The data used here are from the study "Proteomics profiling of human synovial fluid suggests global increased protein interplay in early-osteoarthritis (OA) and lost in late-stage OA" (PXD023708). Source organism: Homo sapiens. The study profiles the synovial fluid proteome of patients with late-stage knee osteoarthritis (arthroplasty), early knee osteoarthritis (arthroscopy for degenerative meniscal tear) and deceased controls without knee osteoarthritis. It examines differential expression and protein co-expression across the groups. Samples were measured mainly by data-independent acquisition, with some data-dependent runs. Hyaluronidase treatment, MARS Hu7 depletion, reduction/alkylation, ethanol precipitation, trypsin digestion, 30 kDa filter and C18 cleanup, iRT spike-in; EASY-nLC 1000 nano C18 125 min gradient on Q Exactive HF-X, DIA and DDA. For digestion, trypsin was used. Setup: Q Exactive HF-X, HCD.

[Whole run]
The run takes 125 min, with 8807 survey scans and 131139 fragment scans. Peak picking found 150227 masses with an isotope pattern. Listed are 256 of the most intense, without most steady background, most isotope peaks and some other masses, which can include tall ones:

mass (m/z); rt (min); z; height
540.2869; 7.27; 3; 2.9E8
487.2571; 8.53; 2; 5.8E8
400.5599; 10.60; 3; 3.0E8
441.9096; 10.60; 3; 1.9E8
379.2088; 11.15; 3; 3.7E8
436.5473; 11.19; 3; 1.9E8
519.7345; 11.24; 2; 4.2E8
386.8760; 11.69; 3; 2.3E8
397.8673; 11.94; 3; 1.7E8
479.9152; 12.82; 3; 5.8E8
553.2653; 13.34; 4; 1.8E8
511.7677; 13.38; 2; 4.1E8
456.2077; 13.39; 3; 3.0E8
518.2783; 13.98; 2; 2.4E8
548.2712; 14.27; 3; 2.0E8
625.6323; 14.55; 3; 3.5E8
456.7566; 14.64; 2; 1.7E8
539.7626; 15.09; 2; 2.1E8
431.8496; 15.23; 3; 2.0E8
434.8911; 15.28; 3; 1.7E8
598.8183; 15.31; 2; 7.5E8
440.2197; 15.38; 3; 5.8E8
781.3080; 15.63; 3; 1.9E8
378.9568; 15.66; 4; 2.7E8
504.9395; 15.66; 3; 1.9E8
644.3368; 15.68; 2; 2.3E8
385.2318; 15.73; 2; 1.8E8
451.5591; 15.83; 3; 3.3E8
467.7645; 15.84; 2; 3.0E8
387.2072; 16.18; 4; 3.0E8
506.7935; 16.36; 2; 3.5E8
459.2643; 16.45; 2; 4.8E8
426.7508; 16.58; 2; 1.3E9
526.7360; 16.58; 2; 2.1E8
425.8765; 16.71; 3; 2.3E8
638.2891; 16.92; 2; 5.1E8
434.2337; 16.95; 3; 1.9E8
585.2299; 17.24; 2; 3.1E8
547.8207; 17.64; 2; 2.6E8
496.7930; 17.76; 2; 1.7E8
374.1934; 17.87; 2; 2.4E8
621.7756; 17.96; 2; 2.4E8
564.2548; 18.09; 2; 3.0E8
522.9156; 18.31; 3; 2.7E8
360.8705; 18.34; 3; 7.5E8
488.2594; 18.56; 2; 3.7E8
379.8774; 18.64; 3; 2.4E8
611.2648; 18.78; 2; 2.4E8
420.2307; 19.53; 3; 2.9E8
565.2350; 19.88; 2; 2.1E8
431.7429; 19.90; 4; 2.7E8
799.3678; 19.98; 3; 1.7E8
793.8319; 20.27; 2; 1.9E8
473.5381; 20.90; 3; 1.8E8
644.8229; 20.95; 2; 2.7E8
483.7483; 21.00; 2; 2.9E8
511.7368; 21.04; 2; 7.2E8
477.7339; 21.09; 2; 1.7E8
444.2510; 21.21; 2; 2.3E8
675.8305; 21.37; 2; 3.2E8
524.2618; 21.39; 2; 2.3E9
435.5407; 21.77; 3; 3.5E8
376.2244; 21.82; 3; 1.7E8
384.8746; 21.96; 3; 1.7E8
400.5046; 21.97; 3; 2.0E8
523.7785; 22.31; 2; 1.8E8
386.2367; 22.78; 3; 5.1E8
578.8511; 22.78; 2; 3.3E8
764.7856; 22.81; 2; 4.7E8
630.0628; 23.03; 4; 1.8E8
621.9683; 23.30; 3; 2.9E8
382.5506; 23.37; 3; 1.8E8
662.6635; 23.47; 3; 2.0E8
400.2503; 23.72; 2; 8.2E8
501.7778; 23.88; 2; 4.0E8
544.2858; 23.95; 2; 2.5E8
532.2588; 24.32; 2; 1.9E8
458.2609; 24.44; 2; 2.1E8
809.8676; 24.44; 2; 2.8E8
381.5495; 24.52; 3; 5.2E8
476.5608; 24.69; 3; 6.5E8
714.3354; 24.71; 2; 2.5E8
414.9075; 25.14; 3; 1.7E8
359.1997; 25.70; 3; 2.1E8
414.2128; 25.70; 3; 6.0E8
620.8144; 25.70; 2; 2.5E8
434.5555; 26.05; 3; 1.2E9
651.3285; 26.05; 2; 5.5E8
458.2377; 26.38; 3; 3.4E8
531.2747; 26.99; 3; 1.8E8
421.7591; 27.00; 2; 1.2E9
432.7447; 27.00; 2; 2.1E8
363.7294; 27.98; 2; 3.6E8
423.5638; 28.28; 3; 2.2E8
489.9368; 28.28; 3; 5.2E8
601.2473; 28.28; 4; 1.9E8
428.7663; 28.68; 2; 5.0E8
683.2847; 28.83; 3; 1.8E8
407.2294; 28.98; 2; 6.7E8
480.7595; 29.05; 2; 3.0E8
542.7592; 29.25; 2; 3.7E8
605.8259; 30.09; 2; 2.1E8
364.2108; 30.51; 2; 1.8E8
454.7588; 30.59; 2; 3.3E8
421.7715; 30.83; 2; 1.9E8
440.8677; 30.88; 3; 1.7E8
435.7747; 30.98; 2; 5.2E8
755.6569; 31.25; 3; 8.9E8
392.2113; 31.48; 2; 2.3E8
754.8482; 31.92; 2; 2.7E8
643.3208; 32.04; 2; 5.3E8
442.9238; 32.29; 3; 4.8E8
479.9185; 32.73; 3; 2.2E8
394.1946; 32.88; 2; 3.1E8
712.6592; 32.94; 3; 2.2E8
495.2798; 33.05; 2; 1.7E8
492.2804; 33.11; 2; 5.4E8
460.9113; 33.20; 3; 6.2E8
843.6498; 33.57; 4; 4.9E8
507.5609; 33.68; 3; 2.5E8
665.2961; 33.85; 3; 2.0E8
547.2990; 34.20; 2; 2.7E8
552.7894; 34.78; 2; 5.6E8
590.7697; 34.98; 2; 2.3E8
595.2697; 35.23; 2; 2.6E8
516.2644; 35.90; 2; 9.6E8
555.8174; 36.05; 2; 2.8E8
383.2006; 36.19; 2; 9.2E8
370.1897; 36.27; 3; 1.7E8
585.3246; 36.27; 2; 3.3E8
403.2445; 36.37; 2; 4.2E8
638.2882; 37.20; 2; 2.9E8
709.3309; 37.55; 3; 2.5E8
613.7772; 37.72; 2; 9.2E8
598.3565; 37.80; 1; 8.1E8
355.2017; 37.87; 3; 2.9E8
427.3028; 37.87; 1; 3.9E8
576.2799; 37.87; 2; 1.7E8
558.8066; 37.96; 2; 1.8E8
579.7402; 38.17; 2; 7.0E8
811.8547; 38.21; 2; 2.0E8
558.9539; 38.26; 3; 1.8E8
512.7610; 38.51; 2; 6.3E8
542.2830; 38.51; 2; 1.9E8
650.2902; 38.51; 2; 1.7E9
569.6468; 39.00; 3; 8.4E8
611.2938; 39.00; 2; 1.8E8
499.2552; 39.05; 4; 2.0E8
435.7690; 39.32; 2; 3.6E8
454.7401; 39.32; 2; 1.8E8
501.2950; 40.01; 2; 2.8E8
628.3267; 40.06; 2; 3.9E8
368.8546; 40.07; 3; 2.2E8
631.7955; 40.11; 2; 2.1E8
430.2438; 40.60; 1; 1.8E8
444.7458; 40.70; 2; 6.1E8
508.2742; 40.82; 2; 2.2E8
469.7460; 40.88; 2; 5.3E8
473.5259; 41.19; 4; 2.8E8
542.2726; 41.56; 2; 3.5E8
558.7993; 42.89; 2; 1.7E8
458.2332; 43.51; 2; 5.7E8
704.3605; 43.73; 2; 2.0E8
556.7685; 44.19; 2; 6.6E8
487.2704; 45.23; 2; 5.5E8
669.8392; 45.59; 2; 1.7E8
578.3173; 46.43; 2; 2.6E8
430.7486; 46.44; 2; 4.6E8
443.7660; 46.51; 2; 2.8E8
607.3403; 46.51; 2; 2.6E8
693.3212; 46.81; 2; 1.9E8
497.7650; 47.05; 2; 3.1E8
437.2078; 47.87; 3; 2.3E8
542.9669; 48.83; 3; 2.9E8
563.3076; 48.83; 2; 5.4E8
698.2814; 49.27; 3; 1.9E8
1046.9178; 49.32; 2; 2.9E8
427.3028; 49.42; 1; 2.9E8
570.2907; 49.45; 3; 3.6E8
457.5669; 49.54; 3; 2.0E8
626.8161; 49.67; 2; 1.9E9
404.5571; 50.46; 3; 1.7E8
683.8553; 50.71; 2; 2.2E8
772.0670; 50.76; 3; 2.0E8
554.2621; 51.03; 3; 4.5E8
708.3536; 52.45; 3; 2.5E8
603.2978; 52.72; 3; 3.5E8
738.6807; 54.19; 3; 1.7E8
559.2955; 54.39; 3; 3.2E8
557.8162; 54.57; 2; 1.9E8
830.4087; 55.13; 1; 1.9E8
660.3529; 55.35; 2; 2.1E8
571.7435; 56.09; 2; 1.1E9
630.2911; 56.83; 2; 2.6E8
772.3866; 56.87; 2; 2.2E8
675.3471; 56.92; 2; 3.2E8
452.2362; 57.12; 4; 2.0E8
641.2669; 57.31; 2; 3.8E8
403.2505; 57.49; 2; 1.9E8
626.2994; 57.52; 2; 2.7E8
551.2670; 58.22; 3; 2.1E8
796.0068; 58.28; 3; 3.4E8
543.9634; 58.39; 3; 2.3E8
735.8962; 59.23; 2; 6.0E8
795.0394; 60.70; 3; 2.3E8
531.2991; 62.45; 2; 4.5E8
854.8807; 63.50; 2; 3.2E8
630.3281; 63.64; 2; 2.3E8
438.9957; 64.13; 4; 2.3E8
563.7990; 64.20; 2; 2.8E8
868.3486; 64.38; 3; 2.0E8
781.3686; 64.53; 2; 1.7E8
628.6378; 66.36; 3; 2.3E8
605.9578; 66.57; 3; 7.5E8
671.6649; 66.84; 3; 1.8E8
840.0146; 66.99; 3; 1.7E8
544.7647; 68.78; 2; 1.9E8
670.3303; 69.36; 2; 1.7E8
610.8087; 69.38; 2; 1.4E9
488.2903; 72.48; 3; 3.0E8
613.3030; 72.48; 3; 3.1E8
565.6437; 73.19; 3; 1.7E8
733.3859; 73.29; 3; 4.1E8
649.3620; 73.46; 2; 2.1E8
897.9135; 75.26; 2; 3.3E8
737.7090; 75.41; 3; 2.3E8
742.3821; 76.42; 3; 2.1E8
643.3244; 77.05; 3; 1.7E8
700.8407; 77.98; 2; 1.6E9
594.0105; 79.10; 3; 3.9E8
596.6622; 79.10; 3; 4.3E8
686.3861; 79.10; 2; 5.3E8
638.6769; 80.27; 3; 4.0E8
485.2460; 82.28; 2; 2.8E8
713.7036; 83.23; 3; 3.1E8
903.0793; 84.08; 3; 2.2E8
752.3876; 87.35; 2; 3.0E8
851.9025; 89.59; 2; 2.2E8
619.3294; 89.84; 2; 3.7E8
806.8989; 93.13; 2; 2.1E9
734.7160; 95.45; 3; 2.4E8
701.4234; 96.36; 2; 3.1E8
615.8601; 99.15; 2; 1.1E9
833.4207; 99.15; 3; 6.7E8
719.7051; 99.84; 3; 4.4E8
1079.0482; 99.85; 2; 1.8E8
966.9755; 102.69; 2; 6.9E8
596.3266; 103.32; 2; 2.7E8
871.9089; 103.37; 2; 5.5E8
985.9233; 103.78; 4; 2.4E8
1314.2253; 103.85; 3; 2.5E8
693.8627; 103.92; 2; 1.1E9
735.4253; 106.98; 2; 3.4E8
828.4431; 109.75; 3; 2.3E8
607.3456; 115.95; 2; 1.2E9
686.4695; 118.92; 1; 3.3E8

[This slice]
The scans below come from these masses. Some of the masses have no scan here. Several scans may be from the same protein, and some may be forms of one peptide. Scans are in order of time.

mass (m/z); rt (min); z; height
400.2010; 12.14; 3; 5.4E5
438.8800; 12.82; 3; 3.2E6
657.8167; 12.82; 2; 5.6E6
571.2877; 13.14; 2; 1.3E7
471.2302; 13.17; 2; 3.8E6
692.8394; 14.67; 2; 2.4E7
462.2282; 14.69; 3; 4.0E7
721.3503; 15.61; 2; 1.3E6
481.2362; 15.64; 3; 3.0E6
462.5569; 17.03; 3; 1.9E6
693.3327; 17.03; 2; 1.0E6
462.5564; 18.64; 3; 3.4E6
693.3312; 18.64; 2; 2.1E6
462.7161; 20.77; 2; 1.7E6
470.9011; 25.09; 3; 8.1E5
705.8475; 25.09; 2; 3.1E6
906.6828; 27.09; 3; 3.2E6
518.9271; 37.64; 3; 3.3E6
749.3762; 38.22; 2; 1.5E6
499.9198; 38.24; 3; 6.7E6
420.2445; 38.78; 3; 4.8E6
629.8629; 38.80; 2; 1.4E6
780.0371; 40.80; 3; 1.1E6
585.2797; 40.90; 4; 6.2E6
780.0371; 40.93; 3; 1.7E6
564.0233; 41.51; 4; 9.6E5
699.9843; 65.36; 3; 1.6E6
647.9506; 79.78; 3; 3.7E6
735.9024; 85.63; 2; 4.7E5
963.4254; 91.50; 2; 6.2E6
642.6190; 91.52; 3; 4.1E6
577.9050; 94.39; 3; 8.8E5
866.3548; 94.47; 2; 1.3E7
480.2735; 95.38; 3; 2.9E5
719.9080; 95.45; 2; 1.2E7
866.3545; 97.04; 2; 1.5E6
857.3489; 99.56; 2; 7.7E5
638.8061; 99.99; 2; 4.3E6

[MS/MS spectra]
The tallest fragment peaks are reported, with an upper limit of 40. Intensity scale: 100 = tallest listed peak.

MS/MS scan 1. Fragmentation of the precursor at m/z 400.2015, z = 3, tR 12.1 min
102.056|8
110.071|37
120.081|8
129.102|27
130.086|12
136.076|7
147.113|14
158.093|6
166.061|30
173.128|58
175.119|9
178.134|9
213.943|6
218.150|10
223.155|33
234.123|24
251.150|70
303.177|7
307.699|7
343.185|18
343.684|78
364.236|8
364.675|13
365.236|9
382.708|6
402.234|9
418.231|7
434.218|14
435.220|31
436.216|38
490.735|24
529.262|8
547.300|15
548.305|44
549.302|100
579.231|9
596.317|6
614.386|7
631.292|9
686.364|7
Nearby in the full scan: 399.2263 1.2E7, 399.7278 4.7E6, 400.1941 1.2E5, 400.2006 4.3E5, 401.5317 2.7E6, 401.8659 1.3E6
Peptide matches: {"SLEC(cam)LH(cam)PGTK": "tentative, 40%", "something else": "tentative, 60%"}
Marked peaks: 102.06 is Imm-E; 110.07 is Imm-H; 129.10 is y1-H2O; 130.09 is y1-NH3; 147.11 is y1; 173.13 is a2; 402.23 is y4; 435.22 is y7++; 490.74 is y8-H2O++; 596.32 is y5

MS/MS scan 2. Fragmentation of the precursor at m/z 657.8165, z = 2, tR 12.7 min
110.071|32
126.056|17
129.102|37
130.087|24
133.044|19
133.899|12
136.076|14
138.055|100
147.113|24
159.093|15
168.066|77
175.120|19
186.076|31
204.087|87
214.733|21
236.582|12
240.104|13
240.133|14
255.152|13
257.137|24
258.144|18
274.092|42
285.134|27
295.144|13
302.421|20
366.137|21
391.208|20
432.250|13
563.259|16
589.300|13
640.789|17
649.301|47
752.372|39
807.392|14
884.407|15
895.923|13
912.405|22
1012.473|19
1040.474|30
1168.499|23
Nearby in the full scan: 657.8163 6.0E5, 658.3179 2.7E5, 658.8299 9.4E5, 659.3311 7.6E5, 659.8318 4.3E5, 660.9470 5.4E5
Peptide matches: {"RSFPTYC(cam)QQK": "firm, 99%"}
Marked peaks: 129.10 is y1-H2O; 130.09 is y1-NH3; 133.04 is Imm-C(cam); 136.08 is Imm-Y; 147.11 is y1; 258.14 is y2-NH3; 391.21 is b3; 563.26 is y4; 589.30 is b5; 649.30 is p-NH3++; 752.37 is b6; 884.41 is a7; 912.41 is b7; 1040.47 is b8; 1168.50 is b9

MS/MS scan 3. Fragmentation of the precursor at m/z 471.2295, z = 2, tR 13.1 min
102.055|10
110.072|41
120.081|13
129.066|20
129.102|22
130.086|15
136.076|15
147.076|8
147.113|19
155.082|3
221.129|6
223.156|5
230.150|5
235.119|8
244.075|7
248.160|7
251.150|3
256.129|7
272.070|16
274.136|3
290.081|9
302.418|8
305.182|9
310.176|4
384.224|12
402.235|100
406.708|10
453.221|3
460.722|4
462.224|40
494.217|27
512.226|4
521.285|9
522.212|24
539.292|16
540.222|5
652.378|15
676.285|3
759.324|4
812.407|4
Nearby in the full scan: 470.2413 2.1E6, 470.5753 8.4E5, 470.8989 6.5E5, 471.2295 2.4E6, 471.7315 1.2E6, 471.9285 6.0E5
Peptide matches: {"EC(cam)LHPGTK": "firm, 99%"}
Marked peaks: 102.06 is a1; 110.07 is Imm-H; 129.10 is y1-H2O; 130.09 is y1-NH3; 147.11 is y1; 155.08 is internal PG; 223.16 is internal LH-CO; 230.15 is y2-H2O; 235.12 is internal HP; 248.16 is y2; 251.15 is internal LH; 256.13 is internal PGT; 272.07 is b2-H2O; 290.08 is b2; 305.18 is y3; 384.22 is y4-H2O; 402.24 is y4; 406.71 is y7++; 462.22 is p-H2O++; 512.23 is a4; 521.29 is y5-H2O; 522.21 is b4-H2O; 539.29 is y5; 540.22 is b4; 652.38 is y6; 676.29 is b6-H2O; 812.41 is y7

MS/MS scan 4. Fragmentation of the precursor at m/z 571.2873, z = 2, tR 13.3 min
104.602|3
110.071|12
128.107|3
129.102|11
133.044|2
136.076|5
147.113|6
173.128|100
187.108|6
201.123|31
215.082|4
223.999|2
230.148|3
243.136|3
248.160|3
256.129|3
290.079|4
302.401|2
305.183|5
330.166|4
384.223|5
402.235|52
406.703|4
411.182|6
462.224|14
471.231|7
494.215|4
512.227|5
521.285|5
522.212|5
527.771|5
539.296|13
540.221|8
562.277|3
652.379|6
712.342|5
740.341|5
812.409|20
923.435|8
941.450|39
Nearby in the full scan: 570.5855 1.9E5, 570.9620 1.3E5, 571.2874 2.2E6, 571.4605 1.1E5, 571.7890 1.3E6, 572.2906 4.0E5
Compared with scan 3, this peptide measures about 200.12 Da heavier. Recurring here: scan 3's y1, y2, y3, y4, y5, y6, y7 and y7++. Shifted by that mass: scan 3's b4 to 740.34 (b6 here).
Peptide matches: {"SLEC(cam)LHPGTK": "firm, 99%"}
Marked peaks: 110.07 is Imm-H; 129.10 is y1-H2O; 133.04 is Imm-C(cam); 147.11 is y1; 173.13 is a2; 201.12 is b2; 230.15 is y2-H2O; 243.14 is internal LE; 248.16 is y2; 256.13 is internal PGT; 290.08 is internal EC(cam); 305.18 is y3; 330.17 is b3; 384.22 is y4-H2O; 402.24 is y4; 406.70 is y7++; 411.18 is internal C(cam)LH; 462.22 is y8-H2O++; 471.23 is y8++; 521.29 is y5-H2O; 527.77 is y9++; 539.30 is y5; 540.22 is internal EC(cam)LH; 562.28 is p-H2O++; 652.38 is y6; 712.34 is a6; 740.34 is b6; 812.41 is y7; 923.44 is y8-H2O; 941.45 is y8

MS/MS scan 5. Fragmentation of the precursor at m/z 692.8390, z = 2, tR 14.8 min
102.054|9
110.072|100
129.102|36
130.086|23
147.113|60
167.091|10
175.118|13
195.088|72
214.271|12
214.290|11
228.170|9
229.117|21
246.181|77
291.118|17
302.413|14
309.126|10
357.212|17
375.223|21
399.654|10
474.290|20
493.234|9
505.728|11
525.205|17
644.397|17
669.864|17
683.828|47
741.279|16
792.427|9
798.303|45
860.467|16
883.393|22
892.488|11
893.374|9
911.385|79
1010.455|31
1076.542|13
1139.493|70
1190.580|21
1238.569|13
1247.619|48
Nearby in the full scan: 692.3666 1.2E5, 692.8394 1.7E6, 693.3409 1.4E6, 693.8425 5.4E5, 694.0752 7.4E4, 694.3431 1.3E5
Peptide matches: {"HGNTDSEGIVEVK": "firm, 99%"}
Marked peaks: 102.05 is Imm-E; 110.07 is Imm-H; 129.10 is y1-H2O; 130.09 is y1-NH3; 147.11 is y1; 167.09 is a2; 195.09 is b2; 228.17 is y2-H2O; 229.12 is internal VE; 246.18 is y2; 291.12 is b3-H2O; 309.13 is b3; 357.21 is y3-H2O; 375.22 is y3; 399.65 is b8++; 474.29 is y4; 505.73 is b10++; 525.21 is b5; 644.40 is y6; 683.83 is p-H2O++; 741.28 is b7; 798.30 is b8; 860.47 is y8; 883.39 is a9; 893.37 is b9-H2O; 911.39 is b9; 1010.46 is b10; 1076.54 is y10; 1139.49 is b11; 1190.58 is y11; 1238.57 is b12; 1247.62 is y12

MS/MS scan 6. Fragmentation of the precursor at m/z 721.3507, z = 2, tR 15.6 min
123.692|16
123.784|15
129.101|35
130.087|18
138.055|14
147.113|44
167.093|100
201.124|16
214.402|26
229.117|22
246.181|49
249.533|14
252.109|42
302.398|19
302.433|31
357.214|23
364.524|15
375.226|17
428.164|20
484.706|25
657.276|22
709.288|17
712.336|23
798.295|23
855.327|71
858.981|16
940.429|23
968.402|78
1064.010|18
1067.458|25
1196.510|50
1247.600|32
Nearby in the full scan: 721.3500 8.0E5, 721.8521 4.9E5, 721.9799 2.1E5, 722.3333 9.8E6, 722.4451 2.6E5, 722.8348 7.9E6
Compared with scan 5, the neutral mass is about 57.02 Da heavier. Shared peaks include that scan's y1, y2, y3 and y12. Moved by the same mass, divided by the ion's charge: that scan's b2 to 252.11, b7 to 798.30, b8 to 855.33, b8++ to 428.16, b9 to 968.40.
Peptide matches: {"H(cam)GNTDSEGIVEVK": "fair, 80%", "(cam)-HGNTDSEGIVEVK": "speculative, 5%"}
Marked peaks (best match): 129.10 is y1-H2O; 130.09 is y1-NH3; 147.11 is y1; 167.09 is a1; 201.12 is internal VE-CO; 229.12 is internal VE; 246.18 is y2; 252.11 is b2; 357.21 is y3-H2O; 375.23 is y3; 428.16 is b8++; 484.71 is b9++; 712.34 is p-H2O++; 798.30 is b7; 855.33 is b8; 968.40 is b9; 1067.46 is b10; 1196.51 is b11; 1247.60 is y12

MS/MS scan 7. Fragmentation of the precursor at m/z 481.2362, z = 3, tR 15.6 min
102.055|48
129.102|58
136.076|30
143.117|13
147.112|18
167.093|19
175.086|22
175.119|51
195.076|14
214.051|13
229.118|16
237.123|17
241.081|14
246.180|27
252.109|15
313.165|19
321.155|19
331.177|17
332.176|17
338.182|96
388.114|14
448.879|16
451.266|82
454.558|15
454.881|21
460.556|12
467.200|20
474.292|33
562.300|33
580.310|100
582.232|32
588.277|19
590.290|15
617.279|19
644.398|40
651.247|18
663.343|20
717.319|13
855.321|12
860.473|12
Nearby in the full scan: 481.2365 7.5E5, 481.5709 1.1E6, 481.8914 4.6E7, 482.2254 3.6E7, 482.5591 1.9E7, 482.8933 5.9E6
Against scan 5, this peptide measures about 57.02 Da heavier. Recurring here: scan 5's y1, y2, y4, y6 and y8. Shifted by that mass: scan 5's b2 to 252.11, b5 to 582.23, b8 to 855.32.
Peptide matches: {"H(cam)GNTDSEGIVEVK": "tentative, 60%", "(cam)-HGNTDSEGIVEVK": "speculative, 15%", "something else": "speculative, 25%"}
Marked peaks (best match): 102.06 is Imm-E; 129.10 is y1-H2O; 147.11 is y1; 167.09 is a1; 246.18 is y2; 252.11 is b2; 467.20 is b4; 474.29 is y4; 582.23 is b5; 644.40 is y6; 651.25 is b6-H2O; 855.32 is b8; 860.47 is y8

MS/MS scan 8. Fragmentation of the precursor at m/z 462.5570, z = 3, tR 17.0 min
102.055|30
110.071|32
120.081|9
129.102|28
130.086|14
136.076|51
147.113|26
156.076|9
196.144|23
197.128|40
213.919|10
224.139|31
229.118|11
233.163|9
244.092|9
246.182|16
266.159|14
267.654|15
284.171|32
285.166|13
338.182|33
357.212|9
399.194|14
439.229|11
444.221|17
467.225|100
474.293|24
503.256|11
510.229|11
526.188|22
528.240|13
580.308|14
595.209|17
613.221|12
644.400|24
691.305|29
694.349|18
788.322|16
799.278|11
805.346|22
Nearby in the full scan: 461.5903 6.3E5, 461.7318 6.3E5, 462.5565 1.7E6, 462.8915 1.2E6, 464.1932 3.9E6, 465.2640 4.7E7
Against scan 5, this peptide measures about 0.99 Da heavier. The peaks in common include scan 5's y1, y2, y4 and y6. Shifted by that mass: that scan's b5 to 526.19, b8 to 799.28.
Peptide matches: {"HGN(deam)TDSEGIVEVK": "good, 90%"}
Marked peaks: 102.06 is Imm-E; 110.07 is Imm-H; 129.10 is y1-H2O; 130.09 is y1-NH3; 147.11 is y1; 246.18 is y2; 357.21 is y3-H2O; 474.29 is y4; 526.19 is b5; 595.21 is b6-H2O; 613.22 is b6; 644.40 is y6; 799.28 is b8

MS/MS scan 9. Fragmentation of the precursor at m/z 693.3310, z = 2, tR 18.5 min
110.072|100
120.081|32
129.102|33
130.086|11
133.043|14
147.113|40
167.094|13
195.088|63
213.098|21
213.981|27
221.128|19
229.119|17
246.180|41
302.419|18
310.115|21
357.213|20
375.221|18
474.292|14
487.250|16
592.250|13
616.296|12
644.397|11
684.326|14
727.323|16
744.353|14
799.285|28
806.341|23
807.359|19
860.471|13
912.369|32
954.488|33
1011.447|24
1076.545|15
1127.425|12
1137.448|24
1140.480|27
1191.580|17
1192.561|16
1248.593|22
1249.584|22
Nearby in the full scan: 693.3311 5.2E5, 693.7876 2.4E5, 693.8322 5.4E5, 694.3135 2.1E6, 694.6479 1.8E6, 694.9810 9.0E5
Same neutral mass as scan 8, at another charge, but 2 min later. Shared peaks include scan 8's b8, y1, y2, y4 and y6.
Peptide matches: {"HGN(deam)TDSEGIVEVK": "firm, 99%"}
Marked peaks: 110.07 is Imm-H; 129.10 is y1-H2O; 130.09 is y1-NH3; 147.11 is y1; 167.09 is a2; 195.09 is b2; 229.12 is internal VE; 246.18 is y2; 310.12 is b3; 357.21 is y3-H2O; 375.22 is y3; 474.29 is y4; 644.40 is y6; 684.33 is p-H2O++; 799.29 is b8; 860.47 is y8; 912.37 is b9; 1011.45 is b10; 1076.55 is y10; 1140.48 is b11; 1191.58 is y11; 1248.59 is y12

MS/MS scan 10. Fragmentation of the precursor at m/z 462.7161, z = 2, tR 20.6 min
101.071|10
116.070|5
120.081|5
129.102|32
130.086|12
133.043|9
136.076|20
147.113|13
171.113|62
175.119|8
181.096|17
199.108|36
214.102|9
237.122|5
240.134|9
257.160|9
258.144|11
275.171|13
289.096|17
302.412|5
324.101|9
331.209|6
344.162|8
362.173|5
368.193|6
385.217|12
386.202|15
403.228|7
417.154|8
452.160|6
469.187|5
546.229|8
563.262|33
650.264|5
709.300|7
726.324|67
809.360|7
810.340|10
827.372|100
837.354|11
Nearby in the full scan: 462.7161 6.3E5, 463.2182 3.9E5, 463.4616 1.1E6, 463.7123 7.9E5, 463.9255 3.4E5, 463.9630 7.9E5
Relative to scan 2, this peptide measures about 390.20 Da lighter. The peaks in common include that scan's y1 and y4. Shifted by that mass: scan 2's b6 to 362.17 (b3 here), b8 to 650.26 (b5 here).
Peptide matches: {"PTYC(cam)QQK": "firm, 99%"}
Marked peaks: 101.07 is Imm-Q; 129.10 is y1-H2O; 130.09 is y1-NH3; 133.04 is Imm-C(cam); 136.08 is Imm-Y; 147.11 is y1; 171.11 is a2; 181.10 is b2-H2O; 199.11 is b2; 257.16 is y2-H2O; 258.14 is y2-NH3; 275.17 is y2; 289.10 is internal C(cam)Q; 324.10 is internal YC(cam); 344.16 is b3-H2O; 362.17 is b3; 385.22 is y3-H2O; 386.20 is y3-NH3; 403.23 is y3; 417.15 is internal C(cam)QQ; 452.16 is internal YC(cam)Q; 546.23 is y4-NH3; 563.26 is y4; 650.26 is b5; 709.30 is y5-NH3; 726.32 is y5; 809.36 is y6-H2O; 810.34 is y6-NH3; 827.37 is y6

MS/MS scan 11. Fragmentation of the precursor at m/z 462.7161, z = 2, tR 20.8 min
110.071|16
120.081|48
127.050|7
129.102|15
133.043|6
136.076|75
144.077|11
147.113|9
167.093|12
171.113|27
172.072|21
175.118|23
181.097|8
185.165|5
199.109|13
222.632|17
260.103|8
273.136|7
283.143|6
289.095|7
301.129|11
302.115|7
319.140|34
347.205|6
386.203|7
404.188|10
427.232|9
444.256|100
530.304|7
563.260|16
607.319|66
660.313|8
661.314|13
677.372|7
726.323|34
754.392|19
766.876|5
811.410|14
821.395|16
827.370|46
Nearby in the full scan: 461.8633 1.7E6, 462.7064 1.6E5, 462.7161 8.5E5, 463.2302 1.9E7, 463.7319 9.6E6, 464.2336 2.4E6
Same precursor as scan 10 and at about the same time. Shared peaks include that scan's b2, y1, y4, y5 and y6.
Peptide matches: {"PTYC(cam)QQK": "good, 95%"}
Marked peaks: 129.10 is y1-H2O; 133.04 is Imm-C(cam); 136.08 is Imm-Y; 147.11 is y1; 171.11 is a2; 181.10 is b2-H2O; 199.11 is b2; 386.20 is y3-NH3; 563.26 is y4; 726.32 is y5; 827.37 is y6

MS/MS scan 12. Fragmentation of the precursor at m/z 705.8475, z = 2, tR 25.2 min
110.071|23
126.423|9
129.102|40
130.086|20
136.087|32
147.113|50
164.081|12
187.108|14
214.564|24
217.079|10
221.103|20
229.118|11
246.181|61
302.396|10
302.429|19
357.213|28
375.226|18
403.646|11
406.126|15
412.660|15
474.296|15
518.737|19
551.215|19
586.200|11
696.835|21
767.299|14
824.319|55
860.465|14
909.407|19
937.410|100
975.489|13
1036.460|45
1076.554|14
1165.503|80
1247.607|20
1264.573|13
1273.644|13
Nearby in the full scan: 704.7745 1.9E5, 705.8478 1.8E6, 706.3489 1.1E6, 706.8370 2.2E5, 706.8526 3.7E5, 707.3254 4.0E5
Compared with scan 5, the neutral mass is about 26.02 Da heavier. The peaks in common include scan 5's y1, y2, y3, y4, y8, y10 and y12. Shifted by that mass, divided by the ion's charge: that scan's b2 to 221.10, b5 to 551.22, b7 to 767.30, b8 to 824.32, b8++ to 412.66.
Peptide matches: {"(+26)-HGNTDSEGIVEVK": "good, 85%", "something else": "speculative, 15%"}
Marked peaks: 110.07 is Imm-H; 129.10 is y1-H2O; 130.09 is y1-NH3; 136.09 is a1; 147.11 is y1; 164.08 is b1; 221.10 is b2; 229.12 is internal VE; 246.18 is y2; 357.21 is y3-H2O; 375.23 is y3; 412.66 is b8++; 474.30 is y4; 518.74 is b10++; 551.22 is b5; 696.84 is p-H2O++; 767.30 is b7; 824.32 is b8; 860.47 is y8; 909.41 is a9; 937.41 is b9; 975.49 is y9; 1036.46 is b10; 1076.55 is y10; 1165.50 is b11; 1247.61 is y12; 1264.57 is b12

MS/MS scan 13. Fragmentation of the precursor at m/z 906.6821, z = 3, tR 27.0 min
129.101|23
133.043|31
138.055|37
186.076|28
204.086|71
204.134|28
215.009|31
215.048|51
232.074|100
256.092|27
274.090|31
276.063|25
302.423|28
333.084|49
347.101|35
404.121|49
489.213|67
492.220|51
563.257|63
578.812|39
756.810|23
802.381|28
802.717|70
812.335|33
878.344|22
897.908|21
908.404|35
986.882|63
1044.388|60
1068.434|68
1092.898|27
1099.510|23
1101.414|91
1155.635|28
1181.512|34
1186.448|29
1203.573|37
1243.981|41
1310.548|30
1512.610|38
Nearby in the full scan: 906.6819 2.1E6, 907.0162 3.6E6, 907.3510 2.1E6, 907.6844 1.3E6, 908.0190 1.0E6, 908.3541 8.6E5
Peptide matches: {"AC(cam)DGINDC(cam)GDQSDELC(cam)C(cam)K(cam)AC(cam)QGK": "good, 90%"}
Marked peaks: 129.10 is y1-H2O; 133.04 is Imm-C(cam); 204.13 is y2; 232.07 is b2; 276.06 is internal C(cam)D; 333.08 is internal C(cam)DG; 347.10 is b3; 404.12 is b4; 492.22 is y4; 563.26 is y5; 756.81 is y12++; 812.34 is y13-NH3++; 878.34 is y14++; 908.40 is y7; 986.88 is y16++; 1044.39 is y17++; 1068.43 is y8; 1092.90 is y18-NH3++; 1101.41 is y18++; 1181.51 is y9; 1243.98 is y21++; 1310.55 is y10; 1512.61 is y12

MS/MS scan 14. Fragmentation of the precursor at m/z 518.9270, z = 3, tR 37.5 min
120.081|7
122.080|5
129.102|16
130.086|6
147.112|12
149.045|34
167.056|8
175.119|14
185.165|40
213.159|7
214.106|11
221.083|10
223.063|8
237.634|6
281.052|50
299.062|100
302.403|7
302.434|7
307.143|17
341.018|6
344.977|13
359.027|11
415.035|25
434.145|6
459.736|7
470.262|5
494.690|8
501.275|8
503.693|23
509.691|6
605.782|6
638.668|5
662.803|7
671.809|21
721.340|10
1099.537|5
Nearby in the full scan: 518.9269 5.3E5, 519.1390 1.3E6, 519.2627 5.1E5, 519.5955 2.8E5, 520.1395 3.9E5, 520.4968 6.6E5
Peptide matches: {"LVDQDK(cam)TMFIC(cam)K": "speculative, 30%", "LVDQDKTM(cam)FIC(cam)K": "speculative, 5%", "something else": "fair, 65%"}
Marked peaks (best match): 120.08 is Imm-F; 129.10 is y1-H2O; 130.09 is y1-NH3; 147.11 is y1; 185.17 is a2; 213.16 is b2; 307.14 is y2; 605.78 is y9-NH3++; 662.80 is y10-H2O++; 671.81 is y10++; 721.34 is y11++; 1099.54 is y8

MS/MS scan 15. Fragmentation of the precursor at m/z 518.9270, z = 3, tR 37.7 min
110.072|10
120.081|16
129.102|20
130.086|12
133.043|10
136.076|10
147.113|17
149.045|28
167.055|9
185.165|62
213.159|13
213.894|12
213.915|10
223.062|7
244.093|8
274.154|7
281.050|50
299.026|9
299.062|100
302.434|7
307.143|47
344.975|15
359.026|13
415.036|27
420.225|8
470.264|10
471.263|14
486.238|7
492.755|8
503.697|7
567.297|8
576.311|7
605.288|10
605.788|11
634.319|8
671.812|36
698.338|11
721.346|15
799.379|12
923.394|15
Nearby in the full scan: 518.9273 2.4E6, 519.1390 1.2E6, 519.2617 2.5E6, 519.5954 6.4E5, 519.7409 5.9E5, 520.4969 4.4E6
Peptide matches: {"LVDQDK(cam)TMFIC(cam)K": "fair, 70%", "something else": "speculative, 30%"}
Marked peaks: 120.08 is Imm-F; 129.10 is y1-H2O; 130.09 is y1-NH3; 133.04 is Imm-C(cam); 147.11 is y1; 185.17 is a2; 213.16 is b2; 244.09 is internal DQ; 307.14 is y2; 420.23 is y3; 492.76 is y7++; 567.30 is y4; 605.29 is y9-H2O++; 605.79 is y9-NH3++; 671.81 is y10++; 698.34 is y5; 721.35 is y11++; 799.38 is y6

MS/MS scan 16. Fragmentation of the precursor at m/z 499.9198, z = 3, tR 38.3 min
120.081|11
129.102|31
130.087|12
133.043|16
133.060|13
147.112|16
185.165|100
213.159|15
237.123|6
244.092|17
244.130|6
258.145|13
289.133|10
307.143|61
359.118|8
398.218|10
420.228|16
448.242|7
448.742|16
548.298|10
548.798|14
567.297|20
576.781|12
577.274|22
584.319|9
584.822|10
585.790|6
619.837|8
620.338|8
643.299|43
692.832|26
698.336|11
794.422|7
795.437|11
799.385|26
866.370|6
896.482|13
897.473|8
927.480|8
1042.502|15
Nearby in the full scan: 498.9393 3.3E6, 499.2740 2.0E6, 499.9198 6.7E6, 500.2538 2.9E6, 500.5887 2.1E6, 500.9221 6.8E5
Peptide matches: {"LVDQDKTMFIC(cam)K": "firm, 99%"}
Marked peaks: 120.08 is Imm-F; 129.10 is y1-H2O; 130.09 is y1-NH3; 133.04 is Imm-C(cam); 147.11 is y1; 185.17 is a2; 213.16 is b2; 244.09 is internal DQ; 244.13 is internal DK; 289.13 is y2-H2O; 307.14 is y2; 359.12 is internal DQD; 420.23 is y3; 567.30 is y4; 576.78 is y9-H2O++; 577.27 is y9-NH3++; 585.79 is y9++; 643.30 is y10++; 692.83 is y11++; 698.34 is y5; 799.39 is y6; 927.48 is y7; 1042.50 is y8

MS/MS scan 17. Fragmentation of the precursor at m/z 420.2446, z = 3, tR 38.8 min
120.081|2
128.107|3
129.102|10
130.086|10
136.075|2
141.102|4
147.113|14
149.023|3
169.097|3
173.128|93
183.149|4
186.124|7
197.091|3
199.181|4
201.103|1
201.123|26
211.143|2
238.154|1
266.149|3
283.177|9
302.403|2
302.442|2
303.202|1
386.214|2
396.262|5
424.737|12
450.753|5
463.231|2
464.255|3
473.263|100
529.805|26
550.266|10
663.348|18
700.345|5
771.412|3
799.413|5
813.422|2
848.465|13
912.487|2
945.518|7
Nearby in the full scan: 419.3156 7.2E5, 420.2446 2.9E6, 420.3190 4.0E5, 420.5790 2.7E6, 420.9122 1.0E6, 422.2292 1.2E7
Peptide matches: {"SLLPK(cam)LSC(cam)GVK": "good, 90%"}
Marked peaks: 129.10 is y1-H2O; 130.09 is y1-NH3; 147.11 is y1; 173.13 is a2; 183.15 is internal LP-CO; 201.12 is b2; 211.14 is internal LP; 283.18 is internal PK(cam); 303.20 is y3; 396.26 is internal LPK(cam); 424.74 is y7++; 463.23 is y4; 464.26 is y8-H2O++; 473.26 is y8++; 529.81 is y9++; 550.27 is y5; 663.35 is y6; 700.35 is internal PK(cam)LSC(cam)G; 848.47 is y7; 945.52 is y8

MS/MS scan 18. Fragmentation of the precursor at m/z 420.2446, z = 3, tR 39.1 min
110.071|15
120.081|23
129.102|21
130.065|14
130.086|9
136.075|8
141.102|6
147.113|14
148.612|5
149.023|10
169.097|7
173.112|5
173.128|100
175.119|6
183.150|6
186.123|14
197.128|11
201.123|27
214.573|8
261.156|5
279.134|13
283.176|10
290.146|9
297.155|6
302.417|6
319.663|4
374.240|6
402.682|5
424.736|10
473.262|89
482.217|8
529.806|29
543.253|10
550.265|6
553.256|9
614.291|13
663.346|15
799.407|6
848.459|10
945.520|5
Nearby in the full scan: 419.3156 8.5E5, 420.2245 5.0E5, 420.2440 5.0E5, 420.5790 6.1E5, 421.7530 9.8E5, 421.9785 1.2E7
The same precursor as scan 17 and at about the same time. Shared peaks include that scan's y1, y5, y6, y7, y7++, y8, y8++ and y9++.
Peptide matches: {"SLLPK(cam)LSC(cam)GVK": "good, 90%"}
Marked peaks: 129.10 is y1-H2O; 130.09 is y1-NH3; 147.11 is y1; 173.13 is a2; 201.12 is b2; 283.18 is internal PK(cam); 424.74 is y7++; 473.26 is y8++; 529.81 is y9++; 550.27 is y5; 663.35 is y6; 848.46 is y7; 945.52 is y8

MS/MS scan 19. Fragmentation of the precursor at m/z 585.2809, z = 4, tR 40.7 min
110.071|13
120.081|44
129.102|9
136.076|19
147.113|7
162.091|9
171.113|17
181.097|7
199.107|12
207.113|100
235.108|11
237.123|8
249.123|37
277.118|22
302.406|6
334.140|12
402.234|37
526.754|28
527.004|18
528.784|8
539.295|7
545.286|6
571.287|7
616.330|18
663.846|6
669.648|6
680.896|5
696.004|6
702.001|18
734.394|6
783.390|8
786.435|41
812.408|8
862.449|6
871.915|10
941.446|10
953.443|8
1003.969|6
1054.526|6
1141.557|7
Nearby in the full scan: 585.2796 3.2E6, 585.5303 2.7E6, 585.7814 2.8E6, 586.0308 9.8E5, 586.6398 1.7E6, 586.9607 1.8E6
Compared with scan 4, this peptide measures about 1196.53 Da heavier. The peaks in common include that scan's y1, y4, y5, y7 and y8.
Peptide matches: {"SFPTYC(cam)QQK(cam)SLEC(cam)LHPGTK": "good, 90%"}
Marked peaks: 110.07 is Imm-H; 120.08 is Imm-F; 129.10 is y1-H2O; 136.08 is Imm-Y; 147.11 is y1; 171.11 is internal PT-CO; 181.10 is internal PT-H2O; 199.11 is internal PT; 207.11 is a2; 235.11 is b2; 402.23 is y4; 526.75 is y17++++; 527.00 is y17++++ isotope; 539.30 is y5; 571.29 is y10++; 663.85 is y11++; 669.65 is y16+++; 702.00 is y17+++; 783.39 is y13-NH3++; 812.41 is y7; 871.92 is y14++; 941.45 is y8; 953.44 is y15++; 1003.97 is y16++; 1054.53 is y9; 1141.56 is y10

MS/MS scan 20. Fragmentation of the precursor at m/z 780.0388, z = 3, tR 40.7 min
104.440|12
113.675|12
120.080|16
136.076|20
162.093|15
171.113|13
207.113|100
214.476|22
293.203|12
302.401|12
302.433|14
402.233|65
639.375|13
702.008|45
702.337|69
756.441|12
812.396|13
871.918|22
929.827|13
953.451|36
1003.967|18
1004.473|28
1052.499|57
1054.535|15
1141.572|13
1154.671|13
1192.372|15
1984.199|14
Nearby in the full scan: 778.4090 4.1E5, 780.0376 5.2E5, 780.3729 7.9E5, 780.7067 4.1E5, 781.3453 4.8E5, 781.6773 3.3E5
Peptide matches: {"SFPTYC(cam)QQK(cam)SLEC(cam)LHPGTK": "tentative, 40%", "something else": "tentative, 60%"}
Marked peaks: 120.08 is Imm-F; 136.08 is Imm-Y; 207.11 is a2; 402.23 is y4; 871.92 is y14++; 953.45 is y15++; 1003.97 is y16++; 1004.47 is y16++ isotope; 1052.50 is y17++; 1054.54 is y9; 1141.57 is y10

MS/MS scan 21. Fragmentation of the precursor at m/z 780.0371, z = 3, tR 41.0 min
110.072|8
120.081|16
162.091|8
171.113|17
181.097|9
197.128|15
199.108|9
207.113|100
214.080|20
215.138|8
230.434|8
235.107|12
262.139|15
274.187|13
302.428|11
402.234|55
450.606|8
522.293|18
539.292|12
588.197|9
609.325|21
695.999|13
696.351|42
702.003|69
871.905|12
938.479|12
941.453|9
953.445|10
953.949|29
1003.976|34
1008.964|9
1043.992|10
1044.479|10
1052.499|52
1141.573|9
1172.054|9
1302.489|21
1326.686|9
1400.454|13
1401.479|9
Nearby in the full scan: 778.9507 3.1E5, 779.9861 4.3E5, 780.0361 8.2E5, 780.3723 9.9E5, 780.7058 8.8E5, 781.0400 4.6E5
Same neutral mass as scan 19, at another charge and at about the same time. The peaks in common include scan 19's y4, y5, y8, y10, y14++, y15++, y16++ and y17+++.
Peptide matches: {"SFPTYC(cam)QQK(cam)SLEC(cam)LHPGTK": "good, 90%"}
Marked peaks: 110.07 is Imm-H; 120.08 is Imm-F; 171.11 is internal PT-CO; 181.10 is internal PT-H2O; 199.11 is internal PT; 207.11 is a2; 235.11 is b2; 402.23 is y4; 539.29 is y5; 702.00 is y17+++; 871.91 is y14++; 941.45 is y8; 953.45 is y15++; 1003.98 is y16++; 1008.96 is b16-NH3++; 1043.99 is y17-NH3++; 1052.50 is y17++; 1141.57 is y10; 1326.69 is y11

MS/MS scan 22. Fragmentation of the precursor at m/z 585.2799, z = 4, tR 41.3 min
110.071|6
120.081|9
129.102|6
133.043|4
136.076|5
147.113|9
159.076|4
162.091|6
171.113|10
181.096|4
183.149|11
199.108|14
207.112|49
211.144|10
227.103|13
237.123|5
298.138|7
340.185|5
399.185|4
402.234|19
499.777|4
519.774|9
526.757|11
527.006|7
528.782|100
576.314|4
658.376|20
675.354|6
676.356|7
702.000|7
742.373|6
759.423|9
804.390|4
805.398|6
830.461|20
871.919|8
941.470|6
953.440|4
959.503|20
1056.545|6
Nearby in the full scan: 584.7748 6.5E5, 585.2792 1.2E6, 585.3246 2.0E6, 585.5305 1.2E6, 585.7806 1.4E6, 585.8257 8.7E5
Peptide matches: {"SFPTYC(cam)QQK(cam)SLEC(cam)LHPGTK": "speculative, 20%", "SFPTYC(cam)QQKSLEC(cam)LH(cam)PGTK": "speculative, 15%", "something else": "fair, 65%"}
Marked peaks (best match): 110.07 is Imm-H; 120.08 is Imm-F; 129.10 is y1-H2O; 133.04 is Imm-C(cam); 136.08 is Imm-Y; 147.11 is y1; 207.11 is a2; 402.23 is y4; 526.76 is y17++++; 527.01 is y17++++ isotope; 702.00 is y17+++; 871.92 is y14++; 941.47 is y8; 953.44 is y15++

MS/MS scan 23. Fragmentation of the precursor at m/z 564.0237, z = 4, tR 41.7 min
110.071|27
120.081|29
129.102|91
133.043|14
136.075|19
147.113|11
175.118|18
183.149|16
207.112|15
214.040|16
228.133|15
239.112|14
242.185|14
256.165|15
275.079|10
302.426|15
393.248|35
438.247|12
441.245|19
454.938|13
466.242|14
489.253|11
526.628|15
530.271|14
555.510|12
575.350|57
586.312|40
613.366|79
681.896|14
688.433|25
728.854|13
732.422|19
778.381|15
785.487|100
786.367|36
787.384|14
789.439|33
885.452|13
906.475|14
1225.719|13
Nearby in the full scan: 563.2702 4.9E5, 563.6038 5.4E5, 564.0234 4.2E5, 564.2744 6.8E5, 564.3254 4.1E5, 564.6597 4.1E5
Peptide matches: {"KYTHLSC(cam)DKVFC(cam)QPWQR": "good, 90%"}
Marked peaks: 110.07 is Imm-H; 120.08 is Imm-F; 133.04 is Imm-C(cam); 136.08 is Imm-Y; 175.12 is y1; 489.25 is y3; 530.27 is b4; 586.31 is y4

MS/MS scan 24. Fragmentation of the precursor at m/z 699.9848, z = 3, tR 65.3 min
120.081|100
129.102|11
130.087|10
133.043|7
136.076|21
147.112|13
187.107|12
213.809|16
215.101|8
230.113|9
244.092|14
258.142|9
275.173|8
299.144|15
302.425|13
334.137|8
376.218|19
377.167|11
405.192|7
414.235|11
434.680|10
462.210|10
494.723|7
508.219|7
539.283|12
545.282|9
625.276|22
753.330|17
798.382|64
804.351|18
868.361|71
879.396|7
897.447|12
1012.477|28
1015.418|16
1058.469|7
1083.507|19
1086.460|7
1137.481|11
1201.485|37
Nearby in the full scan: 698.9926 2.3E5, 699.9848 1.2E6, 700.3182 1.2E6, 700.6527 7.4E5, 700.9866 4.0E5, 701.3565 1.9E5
Peptide matches: {"RTM(ox)GYQDFADVVC(cam)YTQK": "firm, 99%"}
Marked peaks: 120.08 is Imm-F; 129.10 is y1-H2O; 130.09 is y1-NH3; 133.04 is Imm-C(cam); 136.08 is Imm-Y; 147.11 is y1; 187.11 is internal DV-CO; 215.10 is internal DV; 230.11 is internal TQ; 244.09 is internal QD; 258.14 is y2-NH3; 275.17 is y2; 334.14 is internal DFA; 376.22 is y3; 377.17 is b6++; 405.19 is b3; 434.68 is b7++; 462.21 is b4; 508.22 is b8++; 539.28 is y4; 625.28 is b5; 753.33 is b6; 798.38 is y6; 868.36 is b7; 897.45 is y7; 1012.48 is y8; 1015.42 is b8; 1058.47 is a9; 1083.51 is y9; 1086.46 is b9; 1201.49 is b10

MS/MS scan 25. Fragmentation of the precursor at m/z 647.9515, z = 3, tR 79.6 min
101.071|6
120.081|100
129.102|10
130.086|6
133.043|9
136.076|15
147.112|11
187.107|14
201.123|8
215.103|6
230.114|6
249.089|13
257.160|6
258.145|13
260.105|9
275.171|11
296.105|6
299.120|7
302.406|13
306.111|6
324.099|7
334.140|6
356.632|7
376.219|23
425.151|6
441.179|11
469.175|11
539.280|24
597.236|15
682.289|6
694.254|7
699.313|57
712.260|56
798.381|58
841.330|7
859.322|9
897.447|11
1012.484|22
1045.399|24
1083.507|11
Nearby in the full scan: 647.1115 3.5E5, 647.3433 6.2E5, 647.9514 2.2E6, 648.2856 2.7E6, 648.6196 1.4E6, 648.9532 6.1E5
Relative to scan 24, this peptide measures about 156.10 Da lighter. The peaks in common include that scan's y1, y2, y3, y4, y6, y7, y8 and y9. Moved by the same mass: that scan's b3 to 249.09 (b2 here), b4 to 306.11 (b3 here), b5 to 469.18 (b4 here), b6 to 597.24 (b5 here), b7 to 712.26 (b6 here).
Peptide matches: {"TM(ox)GYQDFADVVC(cam)YTQK": "firm, 99%"}
Marked peaks: 101.07 is Imm-Q; 120.08 is Imm-F; 129.10 is y1-H2O; 130.09 is y1-NH3; 133.04 is Imm-C(cam); 136.08 is Imm-Y; 147.11 is y1; 187.11 is internal DV-CO; 215.10 is internal DV; 230.11 is internal TQ; 249.09 is b2; 257.16 is y2-H2O; 258.15 is y2-NH3; 260.11 is internal VC(cam); 275.17 is y2; 296.11 is internal C(cam)Y-CO; 306.11 is b3; 324.10 is internal C(cam)Y; 334.14 is internal DFA; 376.22 is y3; 425.15 is internal C(cam)YT; 441.18 is a4; 469.18 is b4; 539.28 is y4; 597.24 is b5; 682.29 is y5-NH3; 694.25 is b6-H2O; 699.31 is y5; 712.26 is b6; 798.38 is y6; 859.32 is b7; 897.45 is y7; 1012.48 is y8; 1045.40 is b9; 1083.51 is y9

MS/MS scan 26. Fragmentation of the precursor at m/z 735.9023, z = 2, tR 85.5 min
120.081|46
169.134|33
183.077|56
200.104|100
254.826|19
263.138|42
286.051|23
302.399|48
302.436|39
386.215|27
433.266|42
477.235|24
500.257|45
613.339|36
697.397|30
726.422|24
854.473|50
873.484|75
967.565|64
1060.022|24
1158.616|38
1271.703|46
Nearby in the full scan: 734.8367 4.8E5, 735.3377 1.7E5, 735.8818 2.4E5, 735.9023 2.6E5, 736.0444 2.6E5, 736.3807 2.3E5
Peptide matches: {"AQLGDLPW(diox)QVAIK": "speculative, 35%", "something else": "fair, 65%"}
Marked peaks: 183.08 is b2-NH3; 200.10 is b2; 873.48 is y7; 1158.62 is y10; 1271.70 is y11

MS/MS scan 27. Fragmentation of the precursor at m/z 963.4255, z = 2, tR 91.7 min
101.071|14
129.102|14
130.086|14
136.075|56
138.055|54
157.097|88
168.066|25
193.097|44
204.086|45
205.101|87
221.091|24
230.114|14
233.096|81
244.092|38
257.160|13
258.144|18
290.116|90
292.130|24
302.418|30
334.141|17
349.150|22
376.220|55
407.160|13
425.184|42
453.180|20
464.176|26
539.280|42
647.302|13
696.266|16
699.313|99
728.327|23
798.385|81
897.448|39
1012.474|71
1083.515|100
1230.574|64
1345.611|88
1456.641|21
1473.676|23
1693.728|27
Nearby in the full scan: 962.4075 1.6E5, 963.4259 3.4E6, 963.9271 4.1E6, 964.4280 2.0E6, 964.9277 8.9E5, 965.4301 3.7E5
Compared with scan 25, the neutral mass is about 16.00 Da lighter. Shared peaks include that scan's y3, y4, y5, y6, y7, y8 and y9. Moved by the same mass: scan 25's b2 to 233.10, b3 to 290.12, b4 to 453.18, b6 to 696.27.
Peptide matches: {"TMGYQDFADVVC(cam)YTQK": "firm, 99%"}
Marked peaks: 101.07 is Imm-Q; 129.10 is y1-H2O; 130.09 is y1-NH3; 136.08 is Imm-Y; 193.10 is internal GY-CO; 205.10 is a2; 221.09 is internal GY; 230.11 is internal TQ; 233.10 is b2; 244.09 is internal QD; 257.16 is y2-H2O; 258.14 is y2-NH3; 290.12 is b3; 292.13 is internal YQ; 334.14 is internal DFA; 349.15 is internal GYQ; 376.22 is y3; 425.18 is a4; 453.18 is b4; 464.18 is internal GYQD; 539.28 is y4; 696.27 is b6; 699.31 is y5; 728.33 is y12-H2O++; 798.39 is y6; 897.45 is y7; 1012.47 is y8; 1083.52 is y9; 1230.57 is y10; 1345.61 is y11; 1456.64 is y12-NH3; 1473.68 is y12; 1693.73 is y14

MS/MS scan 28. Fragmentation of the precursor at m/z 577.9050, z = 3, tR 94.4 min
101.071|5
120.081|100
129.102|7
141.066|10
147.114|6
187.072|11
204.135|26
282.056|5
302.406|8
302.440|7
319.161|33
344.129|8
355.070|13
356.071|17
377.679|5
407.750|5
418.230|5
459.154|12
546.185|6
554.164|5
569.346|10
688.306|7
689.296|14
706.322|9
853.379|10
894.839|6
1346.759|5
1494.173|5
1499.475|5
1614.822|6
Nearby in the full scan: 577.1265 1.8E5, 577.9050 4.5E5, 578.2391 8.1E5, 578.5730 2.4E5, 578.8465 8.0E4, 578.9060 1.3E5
Peptide matches: {"ADSPMDDFFQC(cam)VN(deam)GK": "firm, 99%"}
Marked peaks: 101.07 is Imm-Q; 120.08 is Imm-F; 129.10 is y1-H2O; 147.11 is y1; 187.07 is b2; 204.14 is y2; 319.16 is y3; 344.13 is internal PMD; 418.23 is y4; 459.15 is internal PMDD; 689.30 is y6-NH3; 706.32 is y6; 853.38 is y7

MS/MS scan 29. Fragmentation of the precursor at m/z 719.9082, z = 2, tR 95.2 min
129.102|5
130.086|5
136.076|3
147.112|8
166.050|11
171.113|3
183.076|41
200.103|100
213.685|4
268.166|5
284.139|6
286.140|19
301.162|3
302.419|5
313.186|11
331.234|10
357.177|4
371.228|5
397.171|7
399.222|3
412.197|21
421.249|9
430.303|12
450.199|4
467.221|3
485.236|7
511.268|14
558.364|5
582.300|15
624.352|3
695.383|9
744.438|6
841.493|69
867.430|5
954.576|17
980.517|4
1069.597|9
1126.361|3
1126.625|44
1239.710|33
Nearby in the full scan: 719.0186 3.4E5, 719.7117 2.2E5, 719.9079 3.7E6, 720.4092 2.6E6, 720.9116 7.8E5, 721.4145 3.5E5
Peptide matches: {"AQLGDLPWQVAIK": "firm, 99%"}
Marked peaks: 129.10 is y1-H2O; 130.09 is y1-NH3; 147.11 is y1; 171.11 is internal LG; 183.08 is b2-NH3; 200.10 is b2; 284.14 is internal PW; 286.14 is internal LGD; 313.19 is b3; 331.23 is y3; 399.22 is internal LGDL; 412.20 is internal PWQ; 421.25 is y7++; 430.30 is y4; 467.22 is b5-H2O; 485.24 is b5; 511.27 is internal PWQV; 558.36 is y5; 582.30 is internal PWQVA; 695.38 is internal PWQVAI; 744.44 is y6; 841.49 is y7; 954.58 is y8; 1069.60 is y9; 1126.63 is y10; 1239.71 is y11

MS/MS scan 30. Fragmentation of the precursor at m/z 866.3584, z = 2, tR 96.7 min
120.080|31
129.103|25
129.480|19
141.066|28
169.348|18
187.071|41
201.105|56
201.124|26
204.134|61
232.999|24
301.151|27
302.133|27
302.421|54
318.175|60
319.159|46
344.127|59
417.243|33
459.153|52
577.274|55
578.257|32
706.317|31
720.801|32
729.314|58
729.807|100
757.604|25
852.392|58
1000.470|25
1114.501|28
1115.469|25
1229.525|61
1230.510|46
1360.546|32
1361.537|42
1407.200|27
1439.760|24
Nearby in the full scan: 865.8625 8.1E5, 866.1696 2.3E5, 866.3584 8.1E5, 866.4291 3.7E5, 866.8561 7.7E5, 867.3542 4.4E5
Peptide matches: {"ADSPMDDFFQC(cam)VN(deam)GK": "tentative, 40%", "ADSPMDDFFQ(deam)C(cam)VNGK": "speculative, 25%", "ADSPMDDFFQC(cam)VNGK picked at isotope +1": "speculative, 25%"}
Marked peaks (best match): 120.08 is Imm-F; 129.10 is y1-H2O; 187.07 is b2; 204.13 is y2; 301.15 is y3-H2O; 302.13 is y3-NH3; 319.16 is y3; 344.13 is internal PMD; 459.15 is internal PMDD; 578.26 is y5; 706.32 is y6; 720.80 is y12-H2O++; 729.81 is y12++; 1000.47 is y8; 1115.47 is y9; 1230.51 is y10; 1361.54 is y11

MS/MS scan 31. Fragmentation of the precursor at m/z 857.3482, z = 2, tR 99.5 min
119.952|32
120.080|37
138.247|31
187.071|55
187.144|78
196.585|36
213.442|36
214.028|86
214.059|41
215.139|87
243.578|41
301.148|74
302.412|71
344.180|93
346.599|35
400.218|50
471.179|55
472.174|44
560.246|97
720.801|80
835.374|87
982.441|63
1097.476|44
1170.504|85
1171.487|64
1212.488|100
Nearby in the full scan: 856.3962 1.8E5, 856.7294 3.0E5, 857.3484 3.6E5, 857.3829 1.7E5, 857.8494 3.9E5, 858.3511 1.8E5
Relative to scan 28, this peptide measures about 18.01 Da lighter. The peaks in common include scan 28's b2. Moved by the same mass: scan 28's y3 to 301.15, y4 to 400.22, y7 to 835.37.
Peptide matches: {"ADSPMDDFFQC(cam)VN(-nh3)GK": "fair, 75%", "something else": "speculative, 25%"}
Marked peaks: 120.08 is Imm-F; 187.07 is b2; 301.15 is y3; 400.22 is y4; 560.25 is y5; 720.80 is y12++; 835.37 is y7; 982.44 is y8; 1097.48 is y9; 1212.49 is y10

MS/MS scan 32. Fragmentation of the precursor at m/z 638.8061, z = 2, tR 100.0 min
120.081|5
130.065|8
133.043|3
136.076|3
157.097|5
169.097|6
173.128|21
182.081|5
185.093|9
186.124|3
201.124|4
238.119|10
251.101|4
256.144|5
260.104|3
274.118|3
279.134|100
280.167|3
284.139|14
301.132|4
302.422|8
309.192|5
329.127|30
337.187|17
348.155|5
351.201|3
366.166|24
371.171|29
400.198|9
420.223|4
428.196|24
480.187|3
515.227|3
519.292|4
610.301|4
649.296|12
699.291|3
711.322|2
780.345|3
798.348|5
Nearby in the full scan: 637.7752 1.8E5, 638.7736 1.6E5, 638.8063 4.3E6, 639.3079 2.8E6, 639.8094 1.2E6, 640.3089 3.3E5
Peptide matches: {"SIPAC(cam)VPWSPY": "firm, 99%"}
Marked peaks: 133.04 is Imm-C(cam); 136.08 is Imm-Y; 157.10 is internal SP-CO; 169.10 is internal PA; 173.13 is a2; 182.08 is y1; 185.09 is internal SP; 201.12 is b2; 256.14 is internal PW-CO; 260.10 is internal C(cam)V; 274.12 is internal WS; 279.13 is y2; 280.17 is b3-H2O; 284.14 is internal PW; 329.13 is internal PAC(cam); 348.16 is y3-H2O; 351.20 is b4-H2O; 366.17 is y3; 371.17 is internal PWS; 428.20 is internal PAC(cam)V; 610.30 is b6-H2O; 649.30 is y5

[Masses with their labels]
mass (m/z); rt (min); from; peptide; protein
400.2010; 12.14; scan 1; SLEC(cam)LH(cam)PGTK (only a guess); CFI, if the peptide is right
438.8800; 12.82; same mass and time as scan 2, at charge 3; RSFPTYC(cam)QQK; CFI
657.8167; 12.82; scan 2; RSFPTYC(cam)QQK; CFI
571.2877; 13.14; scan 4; SLEC(cam)LHPGTK; CFI
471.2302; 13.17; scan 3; EC(cam)LHPGTK; CFI
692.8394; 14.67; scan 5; HGNTDSEGIVEVK; CFI
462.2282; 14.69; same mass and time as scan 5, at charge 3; HGNTDSEGIVEVK; CFI
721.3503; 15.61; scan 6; H(cam)GNTDSEGIVEVK (site uncertain); CFI
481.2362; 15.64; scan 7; H(cam)GNTDSEGIVEVK (uncertain); CFI, if the peptide is right
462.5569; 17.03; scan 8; HGN(deam)TDSEGIVEVK; CFI
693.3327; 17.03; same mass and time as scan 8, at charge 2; HGN(deam)TDSEGIVEVK; CFI
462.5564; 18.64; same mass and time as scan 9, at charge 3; HGN(deam)TDSEGIVEVK; CFI
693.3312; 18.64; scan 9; HGN(deam)TDSEGIVEVK; CFI
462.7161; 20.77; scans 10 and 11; PTYC(cam)QQK; CFI
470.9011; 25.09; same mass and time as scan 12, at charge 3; (+26)-HGNTDSEGIVEVK; CFI
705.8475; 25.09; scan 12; (+26)-HGNTDSEGIVEVK; CFI
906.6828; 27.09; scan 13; AC(cam)DGINDC(cam)GDQSDELC(cam)C(cam)K(cam)AC(cam)QGK; CFI
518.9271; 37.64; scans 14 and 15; LVDQDK(cam)TMFIC(cam)K (uncertain); CFI, if the peptide is right
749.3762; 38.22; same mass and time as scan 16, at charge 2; LVDQDKTMFIC(cam)K; CFI
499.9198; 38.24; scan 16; LVDQDKTMFIC(cam)K; CFI
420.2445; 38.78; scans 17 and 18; SLLPK(cam)LSC(cam)GVK; CFI
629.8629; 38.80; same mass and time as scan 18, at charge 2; SLLPK(cam)LSC(cam)GVK; CFI
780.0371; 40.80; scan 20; SFPTYC(cam)QQK(cam)SLEC(cam)LHPGTK (only a guess); CFI, if the peptide is right
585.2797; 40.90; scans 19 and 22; SFPTYC(cam)QQK(cam)SLEC(cam)LHPGTK; CFI
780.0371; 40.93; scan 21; SFPTYC(cam)QQK(cam)SLEC(cam)LHPGTK; CFI
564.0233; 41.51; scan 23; KYTHLSC(cam)DKVFC(cam)QPWQR; CFI
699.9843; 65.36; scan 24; RTM(ox)GYQDFADVVC(cam)YTQK; CFI
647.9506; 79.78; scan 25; TM(ox)GYQDFADVVC(cam)YTQK; CFI
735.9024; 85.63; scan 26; AQLGDLPW(diox)QVAIK (only a guess); CFI, if the peptide is right
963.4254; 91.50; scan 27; TMGYQDFADVVC(cam)YTQK; CFI
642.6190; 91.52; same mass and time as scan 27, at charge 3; TMGYQDFADVVC(cam)YTQK; CFI
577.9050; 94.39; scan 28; ADSPMDDFFQC(cam)VN(deam)GK; CFI
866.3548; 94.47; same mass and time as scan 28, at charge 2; ADSPMDDFFQC(cam)VN(deam)GK; CFI
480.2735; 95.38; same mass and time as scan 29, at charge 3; AQLGDLPWQVAIK; CFI
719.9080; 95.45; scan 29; AQLGDLPWQVAIK; CFI
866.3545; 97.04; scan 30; ADSPMDDFFQC(cam)VN(deam)GK (modification uncertain); CFI
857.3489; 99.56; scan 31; ADSPMDDFFQC(cam)VN(-nh3)GK (uncertain); CFI, if the peptide is right
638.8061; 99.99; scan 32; SIPAC(cam)VPWSPY; CFI

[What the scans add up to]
- Scans 2, 3, 4, 5, 6, 8, 9, 10, 11, 12, 13, 16, 17, 18, 19, 21, 23, 24, 25, 27, 28, 29, 30 and 32: 15 peptides of Complement factor I (CFI, P05156). These scans cover residues 37-53, 80-99, 118-142, 202-233, 240-262, 320-330, 346-358 and 449-459 of its 583 residues. Scans 1, 7, 14, 15, 20, 22, 26 and 31 may belong here too.